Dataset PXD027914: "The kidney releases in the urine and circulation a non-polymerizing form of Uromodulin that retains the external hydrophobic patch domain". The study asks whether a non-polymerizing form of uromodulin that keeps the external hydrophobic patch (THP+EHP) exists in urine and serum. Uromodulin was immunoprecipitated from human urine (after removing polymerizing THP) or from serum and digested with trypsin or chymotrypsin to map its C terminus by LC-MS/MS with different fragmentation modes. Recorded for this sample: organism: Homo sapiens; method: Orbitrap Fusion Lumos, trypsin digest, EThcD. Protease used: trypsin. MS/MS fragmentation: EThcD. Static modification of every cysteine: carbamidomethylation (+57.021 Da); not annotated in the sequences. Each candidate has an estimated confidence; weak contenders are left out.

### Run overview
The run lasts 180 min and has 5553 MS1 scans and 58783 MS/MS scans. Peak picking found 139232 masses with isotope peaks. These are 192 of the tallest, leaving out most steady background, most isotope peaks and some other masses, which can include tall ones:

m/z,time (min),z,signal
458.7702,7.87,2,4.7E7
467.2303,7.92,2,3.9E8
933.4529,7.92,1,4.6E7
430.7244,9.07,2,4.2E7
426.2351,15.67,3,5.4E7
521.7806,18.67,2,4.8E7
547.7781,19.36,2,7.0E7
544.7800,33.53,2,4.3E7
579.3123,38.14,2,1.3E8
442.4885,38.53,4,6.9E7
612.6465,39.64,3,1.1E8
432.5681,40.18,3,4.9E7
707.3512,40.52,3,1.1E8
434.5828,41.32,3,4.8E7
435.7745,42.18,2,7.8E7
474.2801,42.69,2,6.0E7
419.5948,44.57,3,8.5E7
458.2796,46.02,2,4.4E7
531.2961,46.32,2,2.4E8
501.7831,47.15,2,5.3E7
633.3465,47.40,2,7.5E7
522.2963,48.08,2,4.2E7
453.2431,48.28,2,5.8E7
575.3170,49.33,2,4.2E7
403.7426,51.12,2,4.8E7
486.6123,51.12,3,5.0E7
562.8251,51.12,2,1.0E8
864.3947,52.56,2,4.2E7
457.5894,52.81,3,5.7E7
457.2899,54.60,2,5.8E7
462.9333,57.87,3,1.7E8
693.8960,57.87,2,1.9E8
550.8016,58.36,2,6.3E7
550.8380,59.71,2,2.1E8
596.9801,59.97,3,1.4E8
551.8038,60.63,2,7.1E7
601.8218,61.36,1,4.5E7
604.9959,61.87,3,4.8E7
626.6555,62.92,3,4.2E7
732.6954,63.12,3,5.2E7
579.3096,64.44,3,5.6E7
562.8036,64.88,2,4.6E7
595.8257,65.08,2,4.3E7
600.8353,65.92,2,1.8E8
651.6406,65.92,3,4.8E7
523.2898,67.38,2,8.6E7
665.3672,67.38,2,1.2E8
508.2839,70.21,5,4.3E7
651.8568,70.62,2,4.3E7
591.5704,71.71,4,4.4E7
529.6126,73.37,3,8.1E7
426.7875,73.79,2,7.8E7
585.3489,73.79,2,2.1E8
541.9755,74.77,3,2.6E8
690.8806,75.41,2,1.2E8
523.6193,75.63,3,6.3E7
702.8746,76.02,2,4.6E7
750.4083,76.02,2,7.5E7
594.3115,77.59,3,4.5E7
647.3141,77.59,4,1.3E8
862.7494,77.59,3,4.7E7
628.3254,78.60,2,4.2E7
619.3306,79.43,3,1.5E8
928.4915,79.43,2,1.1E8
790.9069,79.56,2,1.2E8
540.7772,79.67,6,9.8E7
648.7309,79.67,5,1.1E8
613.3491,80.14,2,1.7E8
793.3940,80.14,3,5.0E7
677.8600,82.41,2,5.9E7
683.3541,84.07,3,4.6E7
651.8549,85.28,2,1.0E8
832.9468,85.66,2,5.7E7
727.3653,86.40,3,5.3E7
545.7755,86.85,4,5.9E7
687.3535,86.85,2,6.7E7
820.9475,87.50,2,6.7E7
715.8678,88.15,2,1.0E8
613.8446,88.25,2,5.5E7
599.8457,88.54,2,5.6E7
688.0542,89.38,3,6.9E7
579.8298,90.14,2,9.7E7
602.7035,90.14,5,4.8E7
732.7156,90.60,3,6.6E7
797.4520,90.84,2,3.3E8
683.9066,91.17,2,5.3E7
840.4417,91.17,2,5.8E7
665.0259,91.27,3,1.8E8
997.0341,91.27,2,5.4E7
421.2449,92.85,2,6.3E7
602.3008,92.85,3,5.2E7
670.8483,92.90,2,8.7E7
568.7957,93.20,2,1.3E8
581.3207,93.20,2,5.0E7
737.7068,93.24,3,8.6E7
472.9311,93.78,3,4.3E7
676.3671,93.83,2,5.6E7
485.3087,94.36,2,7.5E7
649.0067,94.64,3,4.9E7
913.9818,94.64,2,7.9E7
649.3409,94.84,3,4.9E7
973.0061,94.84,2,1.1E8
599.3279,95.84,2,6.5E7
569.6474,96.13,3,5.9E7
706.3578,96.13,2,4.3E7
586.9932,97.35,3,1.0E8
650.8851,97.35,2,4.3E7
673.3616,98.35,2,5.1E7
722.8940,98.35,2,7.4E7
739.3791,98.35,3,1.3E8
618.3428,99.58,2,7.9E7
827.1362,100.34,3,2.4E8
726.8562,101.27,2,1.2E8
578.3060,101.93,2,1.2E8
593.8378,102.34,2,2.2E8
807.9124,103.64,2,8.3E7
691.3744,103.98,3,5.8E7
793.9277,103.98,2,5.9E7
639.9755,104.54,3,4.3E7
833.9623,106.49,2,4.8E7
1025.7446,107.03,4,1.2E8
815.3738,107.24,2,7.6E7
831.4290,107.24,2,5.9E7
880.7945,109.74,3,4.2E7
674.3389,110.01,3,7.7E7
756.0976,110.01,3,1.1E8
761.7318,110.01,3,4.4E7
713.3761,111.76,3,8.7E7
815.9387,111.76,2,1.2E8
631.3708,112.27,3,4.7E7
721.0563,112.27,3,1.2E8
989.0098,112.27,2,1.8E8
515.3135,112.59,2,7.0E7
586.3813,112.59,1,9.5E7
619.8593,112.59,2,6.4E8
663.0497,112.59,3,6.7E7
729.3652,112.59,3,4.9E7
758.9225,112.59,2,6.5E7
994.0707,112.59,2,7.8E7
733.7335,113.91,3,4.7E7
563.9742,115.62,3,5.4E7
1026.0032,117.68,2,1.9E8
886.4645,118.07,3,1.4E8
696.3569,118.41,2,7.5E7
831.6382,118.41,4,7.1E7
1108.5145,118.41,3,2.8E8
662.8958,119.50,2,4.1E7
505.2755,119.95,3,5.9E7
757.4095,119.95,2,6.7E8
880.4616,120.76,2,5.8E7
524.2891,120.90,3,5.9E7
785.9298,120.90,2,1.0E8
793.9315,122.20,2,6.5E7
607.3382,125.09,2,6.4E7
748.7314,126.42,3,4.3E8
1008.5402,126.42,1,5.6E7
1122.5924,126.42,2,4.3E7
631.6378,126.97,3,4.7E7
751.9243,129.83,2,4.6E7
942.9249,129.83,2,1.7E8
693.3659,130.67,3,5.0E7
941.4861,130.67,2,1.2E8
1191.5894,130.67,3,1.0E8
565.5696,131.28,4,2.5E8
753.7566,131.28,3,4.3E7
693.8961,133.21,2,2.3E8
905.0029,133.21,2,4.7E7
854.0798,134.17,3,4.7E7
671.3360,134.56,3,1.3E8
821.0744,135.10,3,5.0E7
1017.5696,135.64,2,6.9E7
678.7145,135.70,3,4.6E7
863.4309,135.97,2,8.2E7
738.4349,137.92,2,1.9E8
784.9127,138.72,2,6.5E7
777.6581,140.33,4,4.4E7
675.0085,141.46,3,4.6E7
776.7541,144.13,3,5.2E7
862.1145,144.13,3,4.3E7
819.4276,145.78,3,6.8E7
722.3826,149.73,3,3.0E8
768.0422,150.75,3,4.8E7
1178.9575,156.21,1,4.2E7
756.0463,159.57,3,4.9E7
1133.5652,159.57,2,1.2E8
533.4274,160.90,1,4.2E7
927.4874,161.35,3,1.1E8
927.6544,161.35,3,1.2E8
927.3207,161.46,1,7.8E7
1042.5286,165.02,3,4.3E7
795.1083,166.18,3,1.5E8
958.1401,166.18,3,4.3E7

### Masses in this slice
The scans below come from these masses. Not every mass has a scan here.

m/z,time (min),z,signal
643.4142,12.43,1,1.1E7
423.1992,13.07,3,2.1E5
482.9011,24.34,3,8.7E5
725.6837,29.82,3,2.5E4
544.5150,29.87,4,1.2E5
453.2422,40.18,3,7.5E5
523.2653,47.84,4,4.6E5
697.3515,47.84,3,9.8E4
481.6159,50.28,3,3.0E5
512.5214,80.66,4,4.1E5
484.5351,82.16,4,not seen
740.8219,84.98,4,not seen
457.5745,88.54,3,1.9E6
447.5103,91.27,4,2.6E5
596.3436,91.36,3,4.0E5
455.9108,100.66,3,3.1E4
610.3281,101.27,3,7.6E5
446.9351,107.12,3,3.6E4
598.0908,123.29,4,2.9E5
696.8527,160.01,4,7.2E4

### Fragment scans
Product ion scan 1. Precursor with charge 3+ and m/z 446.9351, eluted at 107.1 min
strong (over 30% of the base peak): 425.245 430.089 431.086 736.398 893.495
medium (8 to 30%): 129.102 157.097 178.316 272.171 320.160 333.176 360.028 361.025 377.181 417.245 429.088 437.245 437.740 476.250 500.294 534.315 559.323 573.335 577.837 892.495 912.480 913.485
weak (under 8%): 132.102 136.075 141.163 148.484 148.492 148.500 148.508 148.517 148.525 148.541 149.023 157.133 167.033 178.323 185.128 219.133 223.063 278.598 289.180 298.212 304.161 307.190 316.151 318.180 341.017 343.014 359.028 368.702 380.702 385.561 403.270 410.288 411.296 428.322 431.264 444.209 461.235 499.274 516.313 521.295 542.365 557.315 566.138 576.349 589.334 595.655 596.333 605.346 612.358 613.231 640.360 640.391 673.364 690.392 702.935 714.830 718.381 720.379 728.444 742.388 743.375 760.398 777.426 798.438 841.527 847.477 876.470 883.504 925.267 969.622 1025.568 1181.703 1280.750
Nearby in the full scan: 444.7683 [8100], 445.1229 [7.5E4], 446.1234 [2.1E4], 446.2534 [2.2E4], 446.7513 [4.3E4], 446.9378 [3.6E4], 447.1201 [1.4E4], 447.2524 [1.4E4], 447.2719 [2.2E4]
Peaks accounted for:
y2 +PR	272.17
y8^2	521.30
y9^2 +I	577.84
y9^3	385.56
z4	499.27
z5 +L	612.36
z6 +W	798.44
z7 +N	912.48
z8 +L	1025.57
z10^2 +AI	605.35
b2 +LA	185.13
b3 +I	298.21
b4 +L	411.30
b9^2	534.32
c4	428.32
c5 +N	542.37
c6 +W	728.44
c7 +L	841.53
c8 +K	969.62
c10 +DP	1181.70
z7+1	913.49
a2	157.13
Top hit: LAILNWLKDPR (probable, 90%)

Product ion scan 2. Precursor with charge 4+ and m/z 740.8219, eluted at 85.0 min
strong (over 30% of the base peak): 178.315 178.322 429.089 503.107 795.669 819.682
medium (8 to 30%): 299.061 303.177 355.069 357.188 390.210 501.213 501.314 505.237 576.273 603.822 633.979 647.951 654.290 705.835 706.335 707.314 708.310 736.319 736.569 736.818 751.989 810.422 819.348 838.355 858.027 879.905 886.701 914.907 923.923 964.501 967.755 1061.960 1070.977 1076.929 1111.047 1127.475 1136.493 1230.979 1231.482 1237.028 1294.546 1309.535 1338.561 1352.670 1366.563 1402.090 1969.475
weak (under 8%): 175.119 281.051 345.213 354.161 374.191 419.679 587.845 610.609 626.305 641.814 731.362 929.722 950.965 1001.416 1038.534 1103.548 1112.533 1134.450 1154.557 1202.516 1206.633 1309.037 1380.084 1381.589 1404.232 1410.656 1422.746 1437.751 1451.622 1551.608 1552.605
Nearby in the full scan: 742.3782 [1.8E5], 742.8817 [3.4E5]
Peaks accounted for:
y1 +R	175.12
y3 +GA	303.18
y4 +S	390.21
y5 +D	505.24
y6 +A	576.27
y7 +M	707.31
y7^2	354.16
y8 +M	838.36
y8^2	419.68
y9 +Y	1001.42
y9^2	501.21
z4	374.19
z14	1551.61
z22^2	1230.98
z23^2 +R	1309.04
b16^2	914.91
b18^2 +MY	1061.96
b18^3	708.31
b19^2 +M	1127.48
b19^3	751.99
b20^3 +M	795.67
b21^3 +A	819.35
b23^3 +DS	886.70
c3 +VID	345.21
c4 +R	501.31
c7 +HGD	810.42
c9 +EV	1038.53
c12 +DQE	1410.66
c12^2	705.84
c15^2 +SFN	879.91
c21^2	1237.03
c22^2 +D	1294.55
c24^2 +SG	1366.56
c25^2 +A	1402.09
precursor-18^4	736.32
precursor-17^4	736.57
c12^2 iso1	706.34
precursor-17^4 iso1	736.82
b21^3 iso1	819.68
z22^2 iso1	1231.48
z23^2 iso1	1309.54
z14 iso1	1552.61
Top hit: VIDRHGDEVDQESFNSMYMMADSGAR (secure, 99%)

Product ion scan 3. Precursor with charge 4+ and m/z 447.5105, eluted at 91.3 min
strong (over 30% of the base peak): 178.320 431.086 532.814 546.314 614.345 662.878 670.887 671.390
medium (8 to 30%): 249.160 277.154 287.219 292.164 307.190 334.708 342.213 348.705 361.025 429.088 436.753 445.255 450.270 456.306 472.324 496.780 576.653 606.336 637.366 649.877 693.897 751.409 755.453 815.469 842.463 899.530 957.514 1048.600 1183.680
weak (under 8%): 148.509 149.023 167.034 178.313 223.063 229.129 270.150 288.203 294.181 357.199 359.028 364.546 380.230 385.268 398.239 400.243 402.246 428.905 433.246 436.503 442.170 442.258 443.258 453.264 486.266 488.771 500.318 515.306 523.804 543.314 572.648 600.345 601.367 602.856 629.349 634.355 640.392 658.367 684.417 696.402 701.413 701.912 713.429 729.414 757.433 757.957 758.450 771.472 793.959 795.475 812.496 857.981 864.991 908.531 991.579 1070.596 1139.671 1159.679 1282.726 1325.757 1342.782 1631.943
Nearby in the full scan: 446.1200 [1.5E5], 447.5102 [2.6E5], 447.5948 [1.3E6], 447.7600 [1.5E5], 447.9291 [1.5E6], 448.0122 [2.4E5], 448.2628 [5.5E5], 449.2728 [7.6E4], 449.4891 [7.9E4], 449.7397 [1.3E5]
Peaks accounted for:
y6	758.45
y7^2 +F	453.26
y8^2 +S	496.78
y9^2 +V	546.31
y9^3	364.55
y10^2 +I	602.86
y12^2 +TP	701.91
z4	515.31
z5 +N	629.35
z7^2 +FI	445.26
z8^2 +S	488.77
z12^2	693.90
z13^2 +D	751.41
b4	486.27
b5^2 +P	292.16
b6 +I	696.40
b6^2	348.71
b7 +V	795.48
b7^2	398.24
c2 +LR	287.22
c3 +D	402.25
c5 +TP	600.35
c6 +I	713.43
c7 +V	812.50
c8 +S	899.53
c8^2	450.27
c9^2 +F	523.80
c10 +I	1159.68
c11^2 +N	637.37
c12^2 +K	701.41
c13^2 +L	757.96
c14^2 +D	815.47
b8-17^2	433.25
Top hit: LRDTPIVSFINKLDR (secure, 99%)
Probable co-eluting peptide: IYGVHAVEALLR, charge 3, m/z 447.59; its peaks: b2 277.15, y2 288.20, y4 472.32, y5 601.37, y7 771.47, y8 908.53

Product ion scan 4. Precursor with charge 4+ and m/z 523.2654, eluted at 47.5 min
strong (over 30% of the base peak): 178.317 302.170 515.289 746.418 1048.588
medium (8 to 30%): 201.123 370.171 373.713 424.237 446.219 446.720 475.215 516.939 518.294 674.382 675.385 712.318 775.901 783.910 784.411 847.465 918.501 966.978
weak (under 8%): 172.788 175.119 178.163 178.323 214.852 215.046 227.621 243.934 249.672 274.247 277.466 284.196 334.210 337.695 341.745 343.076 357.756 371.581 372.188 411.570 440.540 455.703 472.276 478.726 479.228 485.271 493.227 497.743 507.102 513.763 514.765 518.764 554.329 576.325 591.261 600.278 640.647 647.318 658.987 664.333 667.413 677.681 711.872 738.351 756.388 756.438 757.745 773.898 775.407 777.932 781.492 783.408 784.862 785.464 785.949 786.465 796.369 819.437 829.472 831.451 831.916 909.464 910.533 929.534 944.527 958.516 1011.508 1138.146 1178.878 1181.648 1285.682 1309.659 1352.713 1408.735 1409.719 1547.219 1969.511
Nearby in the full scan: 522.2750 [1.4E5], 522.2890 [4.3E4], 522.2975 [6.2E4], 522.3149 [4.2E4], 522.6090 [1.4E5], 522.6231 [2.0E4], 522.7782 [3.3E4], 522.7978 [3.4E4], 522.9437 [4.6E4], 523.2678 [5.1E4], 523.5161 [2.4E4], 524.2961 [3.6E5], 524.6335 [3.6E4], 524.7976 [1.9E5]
Peaks accounted for:
y1 +R	175.12
y13^2	712.32
y13^3	475.22
y18^3	640.65
y19^3 +A	664.33
z6^2	370.17
z8^2 +NG	455.70
z11^2 +GVD	591.26
z19^3	658.99
b3 +VAI	284.20
b6 +AQA	554.33
b7 +L	667.41
c8	781.49
c9 +E	910.53
c12 +GVD	1181.65
c14 +NG	1352.71
c16^2 +HG	773.90
c18^2 +DR	909.46
c19^2 +D	966.98
y5-18	600.28
b16-18^2	756.39
precursor-18^4	518.76
Top hit: VAIAQALPEGVDNGHGDRDR (secure, 99%)

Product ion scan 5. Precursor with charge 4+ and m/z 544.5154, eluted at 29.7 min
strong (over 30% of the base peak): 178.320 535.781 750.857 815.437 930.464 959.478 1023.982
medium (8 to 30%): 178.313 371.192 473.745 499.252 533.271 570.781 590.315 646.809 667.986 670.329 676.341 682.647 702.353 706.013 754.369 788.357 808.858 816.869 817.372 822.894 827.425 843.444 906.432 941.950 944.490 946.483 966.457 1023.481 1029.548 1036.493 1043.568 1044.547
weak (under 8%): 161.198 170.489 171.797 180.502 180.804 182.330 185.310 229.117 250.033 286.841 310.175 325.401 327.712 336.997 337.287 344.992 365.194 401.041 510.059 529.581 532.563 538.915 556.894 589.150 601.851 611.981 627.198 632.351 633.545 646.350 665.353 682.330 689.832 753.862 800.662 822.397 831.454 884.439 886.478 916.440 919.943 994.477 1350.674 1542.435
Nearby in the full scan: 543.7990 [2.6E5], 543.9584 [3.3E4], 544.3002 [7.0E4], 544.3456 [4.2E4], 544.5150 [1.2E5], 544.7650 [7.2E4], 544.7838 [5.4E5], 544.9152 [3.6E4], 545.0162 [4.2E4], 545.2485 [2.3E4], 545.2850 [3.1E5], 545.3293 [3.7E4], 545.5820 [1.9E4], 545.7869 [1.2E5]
Peaks accounted for:
y2 +YK	310.18
z3 +AYK	365.19
z6 +DPV	676.34
z8 +AH	884.44
z11^2 +AGQ	570.78
z13^2 +TH	689.83
z14^2 +Q	753.86
z15^2 +H	822.40
b2 +ID	229.12
c4	533.27
c5 +H	670.33
c8 +QTH	1036.49
c11^2 +AGQ	646.81
c12^2 +A	682.33
c13^2 +H	750.86
c16^2 +DPV	906.43
c17^2 +A	941.95
c18^2 +Y	1023.48
z14^2 iso1	754.37
z15^2 iso1	822.89
c18^2 iso1	1023.98
Top hit: IDTWHQTHAGQAHDPVAYK (secure, 99%)
Probable co-eluting peptide: AADLQSQLDK, charge 2, m/z 544.78; its peaks: b4 371.19, b5 499.25, y5 590.32, b8 827.43, y7 831.45, y8 946.48

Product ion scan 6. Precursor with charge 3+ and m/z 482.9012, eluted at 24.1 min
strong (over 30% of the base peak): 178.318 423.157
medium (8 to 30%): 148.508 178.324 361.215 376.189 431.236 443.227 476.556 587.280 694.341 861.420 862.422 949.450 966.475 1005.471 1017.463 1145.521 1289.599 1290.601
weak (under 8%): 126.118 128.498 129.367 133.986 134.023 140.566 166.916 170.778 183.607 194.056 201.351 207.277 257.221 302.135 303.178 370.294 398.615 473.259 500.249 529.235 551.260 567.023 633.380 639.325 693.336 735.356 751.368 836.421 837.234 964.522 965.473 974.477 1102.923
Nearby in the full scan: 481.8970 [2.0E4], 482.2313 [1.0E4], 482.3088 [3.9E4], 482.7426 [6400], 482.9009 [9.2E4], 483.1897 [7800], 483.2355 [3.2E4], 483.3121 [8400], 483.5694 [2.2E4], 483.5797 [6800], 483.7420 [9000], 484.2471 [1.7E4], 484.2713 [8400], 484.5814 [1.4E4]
Peaks accounted for:
z3 +FHR	443.23
z4 +G	500.25
z5 +S	587.28
z9	1017.46
z10 +Q	1145.52
b4	529.24
c2 +RE	303.18
c3 +Q	431.24
c7	861.42
c9 +SG	1005.47
c11 +FH	1289.60
z6+1	735.36
c7 iso1	862.42
c11 iso1	1290.60
Top hit: REQDPAFSGFHR (secure, 99%)

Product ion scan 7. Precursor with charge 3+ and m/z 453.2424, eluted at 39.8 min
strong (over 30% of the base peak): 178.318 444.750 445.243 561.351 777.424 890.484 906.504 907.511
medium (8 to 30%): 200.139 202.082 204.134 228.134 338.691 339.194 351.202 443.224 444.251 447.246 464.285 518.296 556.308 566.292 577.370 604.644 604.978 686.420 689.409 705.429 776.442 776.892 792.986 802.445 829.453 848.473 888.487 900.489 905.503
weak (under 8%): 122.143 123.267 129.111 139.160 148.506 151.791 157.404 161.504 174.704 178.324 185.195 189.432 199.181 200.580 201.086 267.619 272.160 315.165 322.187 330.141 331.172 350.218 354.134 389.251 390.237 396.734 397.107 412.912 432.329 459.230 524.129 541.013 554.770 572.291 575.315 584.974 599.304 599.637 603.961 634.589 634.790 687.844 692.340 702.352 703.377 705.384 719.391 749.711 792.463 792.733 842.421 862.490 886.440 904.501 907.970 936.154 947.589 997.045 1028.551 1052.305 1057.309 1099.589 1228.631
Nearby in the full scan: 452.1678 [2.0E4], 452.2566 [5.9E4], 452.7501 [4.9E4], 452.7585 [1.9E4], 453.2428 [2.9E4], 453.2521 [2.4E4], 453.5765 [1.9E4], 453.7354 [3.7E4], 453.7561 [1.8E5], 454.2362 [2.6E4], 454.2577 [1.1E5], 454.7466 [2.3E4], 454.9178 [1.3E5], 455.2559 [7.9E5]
Peaks accounted for:
y10^2	572.29
z3 +AEK	331.17
z4 +Q	459.23
z8^2	443.22
c7	829.45
c8 +A	900.49
c9 +Q	1028.55
c10 +A	1099.59
c11 +E	1228.63
z8+1	886.44
Top hit: LTEIFAHAQAEK (probable, 90%)
Probable co-eluting peptide: NSQLIFGK, charge 2, m/z 453.76; its peaks: b2 202.08, y2 204.13, b3 330.14, y3 351.20, y4 464.29, b5 556.31, y5 577.37, b6 703.38, y6 705.43, y7 792.46

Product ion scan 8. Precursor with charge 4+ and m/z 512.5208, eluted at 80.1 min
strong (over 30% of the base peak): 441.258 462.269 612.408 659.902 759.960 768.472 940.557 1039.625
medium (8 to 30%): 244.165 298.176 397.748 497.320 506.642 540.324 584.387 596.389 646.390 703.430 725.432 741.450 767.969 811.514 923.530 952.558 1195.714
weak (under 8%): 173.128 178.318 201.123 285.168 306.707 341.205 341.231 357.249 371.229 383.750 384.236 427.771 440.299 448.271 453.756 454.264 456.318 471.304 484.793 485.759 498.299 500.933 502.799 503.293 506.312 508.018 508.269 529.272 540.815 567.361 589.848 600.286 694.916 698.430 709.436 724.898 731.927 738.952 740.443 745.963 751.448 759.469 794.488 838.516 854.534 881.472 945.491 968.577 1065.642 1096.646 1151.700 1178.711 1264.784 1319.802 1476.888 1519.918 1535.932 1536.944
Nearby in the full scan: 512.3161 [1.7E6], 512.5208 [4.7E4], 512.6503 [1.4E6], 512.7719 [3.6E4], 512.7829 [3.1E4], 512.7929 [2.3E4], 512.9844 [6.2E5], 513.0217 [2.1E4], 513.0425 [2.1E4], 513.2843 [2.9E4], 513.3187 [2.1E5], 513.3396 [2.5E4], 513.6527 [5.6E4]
Peaks accounted for:
y4	529.27
z5	600.29
c12^2	724.90
c16^2	945.49
b8-18^2	454.26
precursor-18^4	508.02
precursor-17^4	508.27
Top hit: HVIELHVPYLETSPQER (uncertain, 60%)
Probable co-eluting peptide: TVRPLNIEVGVLPK, charge 3, m/z 512.32; its peaks: b2 201.12, y2 244.17, y3 357.25, y4 456.32, b5 567.36, y6 612.41, y7 741.45, b7 794.49, y8 854.53, b8 923.53, y9 968.58, y11 1178.71

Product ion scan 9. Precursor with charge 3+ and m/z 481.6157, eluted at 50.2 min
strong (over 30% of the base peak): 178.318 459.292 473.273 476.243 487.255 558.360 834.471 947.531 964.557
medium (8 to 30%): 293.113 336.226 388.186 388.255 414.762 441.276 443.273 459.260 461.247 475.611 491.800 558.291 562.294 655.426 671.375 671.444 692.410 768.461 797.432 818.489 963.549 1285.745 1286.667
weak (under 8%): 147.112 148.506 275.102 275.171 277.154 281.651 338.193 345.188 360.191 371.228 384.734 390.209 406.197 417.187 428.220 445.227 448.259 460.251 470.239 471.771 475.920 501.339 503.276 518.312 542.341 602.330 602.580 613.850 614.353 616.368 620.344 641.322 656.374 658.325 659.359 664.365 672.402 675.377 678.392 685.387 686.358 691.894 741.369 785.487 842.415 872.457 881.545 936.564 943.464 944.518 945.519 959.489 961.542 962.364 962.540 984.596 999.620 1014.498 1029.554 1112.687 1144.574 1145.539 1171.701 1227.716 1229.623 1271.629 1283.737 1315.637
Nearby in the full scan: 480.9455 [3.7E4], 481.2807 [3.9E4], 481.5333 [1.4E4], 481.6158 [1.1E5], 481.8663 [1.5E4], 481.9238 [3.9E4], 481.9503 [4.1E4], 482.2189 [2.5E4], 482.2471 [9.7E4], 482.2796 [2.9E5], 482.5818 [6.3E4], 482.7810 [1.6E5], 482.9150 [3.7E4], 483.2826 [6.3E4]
Peaks accounted for:
y3 +TNR	390.21
y4 +A	461.25
y5 +T	562.29
y5^2	281.65
y6 +I	675.38
y6^2	338.19
z4	445.23
z6 +IT	659.36
z9 +LVI	984.60
z10 +K	1112.69
z11 +D	1227.72
z13^2 +AG	678.39
b8	768.46
b8^2	384.73
b9 +I	881.55
b9^2	441.28
b10^2 +T	491.80
c5	460.25
c7 +LV	672.40
c8 +I	785.49
c10 +IT	999.62
c12 +AT	1171.70
c13 +N	1285.75
y12-17	1283.74
b11-18^2	518.31
precursor-18^3	475.61
Top hit: AAGDKLVIITATNR (secure, 99%)
Probable co-eluting peptide: EYIVALQK, charge 2, m/z 482.28; its peaks: y1 147.11, y2 275.17, b2 293.11, y3 388.26, b3 406.20, y4 459.29, y5 558.36, y6 671.44

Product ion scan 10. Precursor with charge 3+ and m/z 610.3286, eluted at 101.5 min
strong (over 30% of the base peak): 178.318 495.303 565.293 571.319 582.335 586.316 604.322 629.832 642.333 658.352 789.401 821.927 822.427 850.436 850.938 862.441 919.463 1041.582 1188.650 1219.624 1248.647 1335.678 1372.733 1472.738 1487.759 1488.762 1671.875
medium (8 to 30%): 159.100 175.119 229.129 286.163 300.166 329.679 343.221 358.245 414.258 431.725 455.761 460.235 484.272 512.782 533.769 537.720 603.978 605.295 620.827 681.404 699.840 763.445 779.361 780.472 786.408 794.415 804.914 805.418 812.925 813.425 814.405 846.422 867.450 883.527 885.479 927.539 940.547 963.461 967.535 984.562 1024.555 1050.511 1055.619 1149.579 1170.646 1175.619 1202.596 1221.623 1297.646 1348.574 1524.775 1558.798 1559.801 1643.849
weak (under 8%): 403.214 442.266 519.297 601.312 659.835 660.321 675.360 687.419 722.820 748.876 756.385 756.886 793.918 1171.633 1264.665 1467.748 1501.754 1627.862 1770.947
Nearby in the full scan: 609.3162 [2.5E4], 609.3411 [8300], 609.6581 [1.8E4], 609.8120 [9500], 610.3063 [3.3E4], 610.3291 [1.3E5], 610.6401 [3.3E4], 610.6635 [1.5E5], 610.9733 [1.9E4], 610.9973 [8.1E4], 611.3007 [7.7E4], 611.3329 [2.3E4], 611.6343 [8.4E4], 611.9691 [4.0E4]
Peaks accounted for:
y1 +R	175.12
y5	571.32
y5^2	286.16
y6 +S	658.35
y6^2	329.68
y7 +F	805.42
y7^2	403.21
y8 +G	862.44
y8^2	431.73
y9 +G	919.46
y9^2	460.24
y10^2 +F	533.77
y12 +VV	1264.67
y14 +HS	1488.76
y15^2 +V	794.42
z1 +R	159.10
z3 +AL	343.22
z6 +SPD	642.33
z7 +F	789.40
z8 +G	846.42
z10 +FG	1050.51
z11 +V	1149.58
z12 +V	1248.65
z13 +S	1335.68
z14 +H	1472.74
z15^2 +V	786.41
z16^2 +A	821.93
z17^2 +G	850.44
b8	763.45
b9^2 +F	455.76
b10 +G	967.54
b10^2	484.27
b11 +G	1024.56
b11^2	512.78
b12 +F	1171.63
b12^2	586.32
b13^2 +S	629.83
c4	358.25
c5 +H	495.30
c6 +S	582.34
c7 +V	681.40
c8 +V	780.47
c9 +F	927.54
c10 +G	984.56
c11 +G	1041.58
c12 +F	1188.65
c14 +SP	1372.73
c15 +D	1487.76
c16 +A	1558.80
c17 +L	1671.88
z16+1	1643.85
b13-18^2	620.83
precursor-18^3	604.32
z16^2 iso1	822.43
z17^2 iso1	850.94
c16 iso1	1559.80
Top hit: IGAVHSVVFGGFSPDALR (secure, 99%)

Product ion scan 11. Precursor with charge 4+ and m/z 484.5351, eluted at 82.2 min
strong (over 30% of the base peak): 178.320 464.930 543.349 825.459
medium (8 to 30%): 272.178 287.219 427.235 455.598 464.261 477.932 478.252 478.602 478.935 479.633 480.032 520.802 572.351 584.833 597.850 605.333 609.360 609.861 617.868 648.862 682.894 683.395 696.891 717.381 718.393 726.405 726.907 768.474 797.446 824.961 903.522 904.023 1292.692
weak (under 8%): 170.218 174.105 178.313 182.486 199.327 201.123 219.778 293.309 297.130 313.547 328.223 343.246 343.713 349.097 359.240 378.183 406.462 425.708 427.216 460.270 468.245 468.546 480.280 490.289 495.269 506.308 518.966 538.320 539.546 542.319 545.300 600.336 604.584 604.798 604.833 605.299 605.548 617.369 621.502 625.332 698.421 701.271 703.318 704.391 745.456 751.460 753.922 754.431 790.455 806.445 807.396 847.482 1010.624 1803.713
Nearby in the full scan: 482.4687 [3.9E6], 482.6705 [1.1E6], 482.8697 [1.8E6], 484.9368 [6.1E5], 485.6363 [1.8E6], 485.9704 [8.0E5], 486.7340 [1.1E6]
Peaks accounted for:
y5	543.35
y5^2	272.18
y11^2	617.37
z3 +VIK	343.25
z7	768.47
z11^2	609.36
z12^2 +F	682.89
z12^3	455.60
z13^2 +S	726.41
z15^2 +TP	825.46
b11^3	427.24
b12^2 +I	696.89
b12^3	464.93
c2 +IR	287.22
c5 +TPS	572.35
c7 +FA	790.46
c8^2 +H	464.26
c9^2 +L	520.80
c10^2 +Q	584.83
c11^2 +Q	648.86
c14^2 +IPS	797.45
c16^2 +VI	903.52
y15-17^2	824.96
z9+1	1010.62
precursor-18^4	480.03
precursor-17^4	480.28
z11^2 iso1	609.86
y11^2 iso1	617.87
z12^2 iso1	683.40
z13^2 iso1	726.91
c16^2 iso1	904.02
Top hit: IRTPSFAHLQQIPSVIK (secure, 99%)

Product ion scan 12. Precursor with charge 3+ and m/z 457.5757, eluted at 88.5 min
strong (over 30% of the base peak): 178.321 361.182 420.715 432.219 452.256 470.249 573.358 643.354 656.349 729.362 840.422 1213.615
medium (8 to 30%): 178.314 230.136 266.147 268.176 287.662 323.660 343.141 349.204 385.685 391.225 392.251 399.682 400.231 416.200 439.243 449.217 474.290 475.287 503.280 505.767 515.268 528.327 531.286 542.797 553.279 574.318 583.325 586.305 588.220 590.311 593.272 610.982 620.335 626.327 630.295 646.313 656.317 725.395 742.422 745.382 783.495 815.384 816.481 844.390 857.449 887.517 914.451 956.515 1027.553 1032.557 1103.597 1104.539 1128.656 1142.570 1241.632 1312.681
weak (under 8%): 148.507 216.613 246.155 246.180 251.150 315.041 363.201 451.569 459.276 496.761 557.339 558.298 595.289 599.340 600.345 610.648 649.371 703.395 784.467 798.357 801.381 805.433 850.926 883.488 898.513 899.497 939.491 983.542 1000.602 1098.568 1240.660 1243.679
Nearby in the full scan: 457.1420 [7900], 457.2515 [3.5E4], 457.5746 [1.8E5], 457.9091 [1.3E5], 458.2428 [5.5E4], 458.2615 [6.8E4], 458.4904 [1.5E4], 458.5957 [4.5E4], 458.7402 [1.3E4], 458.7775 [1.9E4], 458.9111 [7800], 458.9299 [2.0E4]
Peaks accounted for:
y2 +AR	246.16
y3 +D	361.18
y4 +A	432.22
y4^2	216.61
y5 +V	531.29
y5^2	266.15
y6 +D	646.31
y6^2	323.66
y7 +V	745.38
z2 +AR	230.14
z4 +AD	416.20
z5 +V	515.27
z6 +D	630.30
z7 +V	729.36
z8 +D	844.39
z10 +LF	1104.54
b2 +LH	251.15
b5 +LFD	626.33
b6 +V	725.40
b6^2	363.20
b7 +D	840.42
b7^2	420.72
b8 +V	939.49
b8^2	470.25
b9^2 +A	505.77
c2 +LH	268.18
c4 +LF	528.33
c5 +D	643.35
c6 +V	742.42
c7 +D	857.45
c8 +V	956.52
c9 +A	1027.55
c10 +D	1142.57
c11 +A	1213.62
b9-18^2	496.76
precursor-18^3	451.57
Top hit: LHLFDVDVADAR (secure, 99%)

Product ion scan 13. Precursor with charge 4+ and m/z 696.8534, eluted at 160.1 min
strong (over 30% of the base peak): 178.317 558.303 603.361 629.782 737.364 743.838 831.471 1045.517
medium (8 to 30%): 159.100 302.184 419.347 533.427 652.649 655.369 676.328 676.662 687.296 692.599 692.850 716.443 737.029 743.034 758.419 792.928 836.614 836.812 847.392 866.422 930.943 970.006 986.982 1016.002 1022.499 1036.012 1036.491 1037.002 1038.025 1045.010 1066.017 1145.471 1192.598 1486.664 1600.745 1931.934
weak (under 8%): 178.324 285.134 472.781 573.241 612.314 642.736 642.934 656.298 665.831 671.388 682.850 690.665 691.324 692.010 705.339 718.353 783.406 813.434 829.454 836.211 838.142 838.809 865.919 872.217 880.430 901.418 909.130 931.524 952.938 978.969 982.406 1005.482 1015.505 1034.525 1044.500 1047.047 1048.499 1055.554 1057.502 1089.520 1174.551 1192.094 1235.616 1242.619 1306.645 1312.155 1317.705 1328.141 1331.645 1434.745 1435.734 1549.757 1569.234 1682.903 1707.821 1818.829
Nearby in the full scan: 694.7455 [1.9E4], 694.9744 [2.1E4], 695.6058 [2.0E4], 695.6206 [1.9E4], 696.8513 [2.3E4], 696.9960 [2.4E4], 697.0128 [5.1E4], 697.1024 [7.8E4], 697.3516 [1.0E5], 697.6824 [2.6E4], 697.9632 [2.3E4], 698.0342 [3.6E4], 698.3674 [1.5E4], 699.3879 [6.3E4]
Peaks accounted for:
y4	558.30
y5 +L	671.39
y6 +S	758.42
y7 +A	829.45
z5	655.37
z7 +AS	813.43
z9 +EL	1055.55
z16^2	970.01
z17^2 +E	1034.53
z20^2 +DIS	1192.09
z21^2 +T	1242.62
b2 +FH	285.13
b16^3	652.65
b17^3 +A	676.33
b18^2 +S	1057.50
b18^3	705.34
b19^3 +L	743.03
c6	718.35
c7 +E	847.39
c9 +LE	1089.52
c14^2	865.92
c16^2 +EL	986.98
c17^2 +A	1022.50
c18^2 +S	1066.02
b17-17^2	1005.48
b18-18^2	1048.50
precursor-17^4	692.60
b17^3 iso1	676.66
precursor-17^4 iso1	692.85
c14^2 iso1	866.42
z20^2 iso1	1192.60
Top hit: FHTDISELEERLNEELASLPQWK (secure, 98%)
Probable co-eluting peptide: SPNPQDDLDYLDIPAFLR, charge 3, m/z 697.02; its peaks: y5 603.36, y6 716.44, y7 831.47, b9 982.41, b10 1145.47, b13 1486.66

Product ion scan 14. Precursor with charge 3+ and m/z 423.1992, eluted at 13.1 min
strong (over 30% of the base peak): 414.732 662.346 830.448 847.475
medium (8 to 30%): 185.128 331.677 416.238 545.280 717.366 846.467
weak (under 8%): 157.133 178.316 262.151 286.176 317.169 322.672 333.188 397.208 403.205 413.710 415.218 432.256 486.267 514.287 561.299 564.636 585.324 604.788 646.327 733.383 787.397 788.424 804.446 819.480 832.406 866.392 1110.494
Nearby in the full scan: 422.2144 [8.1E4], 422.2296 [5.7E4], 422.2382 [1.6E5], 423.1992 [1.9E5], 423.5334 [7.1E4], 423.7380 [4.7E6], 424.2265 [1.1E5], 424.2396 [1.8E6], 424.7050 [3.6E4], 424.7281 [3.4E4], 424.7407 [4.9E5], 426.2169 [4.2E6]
Peaks accounted for:
z6	866.39
c3 +NRD	403.21
c6 +KWD	832.41
c8 +DY	1110.49
Top hit: NRDKWDDYR (probable, 90%)

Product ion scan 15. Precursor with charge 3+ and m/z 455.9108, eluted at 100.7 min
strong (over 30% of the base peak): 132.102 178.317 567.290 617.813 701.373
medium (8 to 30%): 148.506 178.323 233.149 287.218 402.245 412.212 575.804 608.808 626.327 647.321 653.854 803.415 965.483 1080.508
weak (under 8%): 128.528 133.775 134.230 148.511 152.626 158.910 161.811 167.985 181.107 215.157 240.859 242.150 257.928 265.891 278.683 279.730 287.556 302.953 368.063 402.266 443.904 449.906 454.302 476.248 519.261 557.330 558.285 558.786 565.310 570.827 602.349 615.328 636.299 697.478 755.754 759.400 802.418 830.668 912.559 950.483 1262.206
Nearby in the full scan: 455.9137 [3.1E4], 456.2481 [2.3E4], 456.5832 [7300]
Peaks accounted for: no assignments
Top hit: no confident match

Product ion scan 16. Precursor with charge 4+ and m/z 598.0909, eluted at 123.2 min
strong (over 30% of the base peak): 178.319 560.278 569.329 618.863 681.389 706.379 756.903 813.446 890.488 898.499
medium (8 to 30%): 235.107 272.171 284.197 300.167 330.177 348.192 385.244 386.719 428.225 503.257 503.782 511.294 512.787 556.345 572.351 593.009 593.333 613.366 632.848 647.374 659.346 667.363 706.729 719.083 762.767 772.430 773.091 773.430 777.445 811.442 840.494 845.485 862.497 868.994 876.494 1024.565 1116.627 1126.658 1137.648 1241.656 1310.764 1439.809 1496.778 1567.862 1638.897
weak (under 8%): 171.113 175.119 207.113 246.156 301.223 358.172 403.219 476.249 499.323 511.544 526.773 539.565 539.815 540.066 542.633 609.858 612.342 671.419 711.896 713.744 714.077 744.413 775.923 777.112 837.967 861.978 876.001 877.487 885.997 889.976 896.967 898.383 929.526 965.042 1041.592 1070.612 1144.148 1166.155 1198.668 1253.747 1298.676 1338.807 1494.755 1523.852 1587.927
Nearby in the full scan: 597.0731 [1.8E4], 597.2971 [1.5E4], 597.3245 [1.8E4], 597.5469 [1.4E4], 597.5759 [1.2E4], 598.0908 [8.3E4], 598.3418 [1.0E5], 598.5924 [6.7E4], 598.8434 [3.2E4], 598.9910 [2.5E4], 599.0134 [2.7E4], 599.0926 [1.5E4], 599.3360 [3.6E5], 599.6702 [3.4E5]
Peaks accounted for:
y1 +R	175.12
y2 +P	272.17
y5 +PKD	612.34
y19^3	681.39
y19^4	511.29
y20^3 +L	719.08
y20^4	539.57
z6	667.36
z8^2 +FH	476.25
z9^2 +T	526.77
z11^2 +IV	632.85
z14^2 +API	773.43
z17^2 +AIQ	929.53
z18^2 +A	965.04
z20^3 +LP	713.74
z21^3 +F	762.77
b2 +SF	235.11
b3 +L	348.19
b20^3	706.73
c8	845.49
c11 +API	1126.66
c13 +IV	1338.81
c16^2 +TFH	862.50
c21^2	1116.63
b3-18	330.18
a2	207.11
y19^4 iso1	511.54
y20^4 iso1	539.82
y20^4 iso2	540.07
z20^3 iso1	714.08
Top hit: SFLPAAIQAPIIVTFHAPKDPR (secure, 99%)

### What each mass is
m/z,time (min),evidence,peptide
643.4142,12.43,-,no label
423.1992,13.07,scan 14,NRDKWDDYR
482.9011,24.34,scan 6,REQDPAFSGFHR
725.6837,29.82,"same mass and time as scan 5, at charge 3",IDTWHQTHAGQAHDPVAYK
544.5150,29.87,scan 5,IDTWHQTHAGQAHDPVAYK
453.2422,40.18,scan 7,LTEIFAHAQAEK
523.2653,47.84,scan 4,VAIAQALPEGVDNGHGDRDR
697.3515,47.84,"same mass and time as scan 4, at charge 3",VAIAQALPEGVDNGHGDRDR
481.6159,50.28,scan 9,AAGDKLVIITATNR
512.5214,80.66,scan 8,HVIELHVPYLETSPQER (uncertain)
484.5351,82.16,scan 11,IRTPSFAHLQQIPSVIK
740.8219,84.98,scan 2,VIDRHGDEVDQESFNSMYMMADSGAR
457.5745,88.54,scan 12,LHLFDVDVADAR
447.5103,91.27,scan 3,LRDTPIVSFINKLDR
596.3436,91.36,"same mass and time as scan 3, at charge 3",LRDTPIVSFINKLDR
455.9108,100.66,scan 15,no label
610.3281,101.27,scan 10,IGAVHSVVFGGFSPDALR
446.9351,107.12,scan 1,LAILNWLKDPR
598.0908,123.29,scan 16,SFLPAAIQAPIIVTFHAPKDPR
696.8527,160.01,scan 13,FHTDISELEERLNEELASLPQWK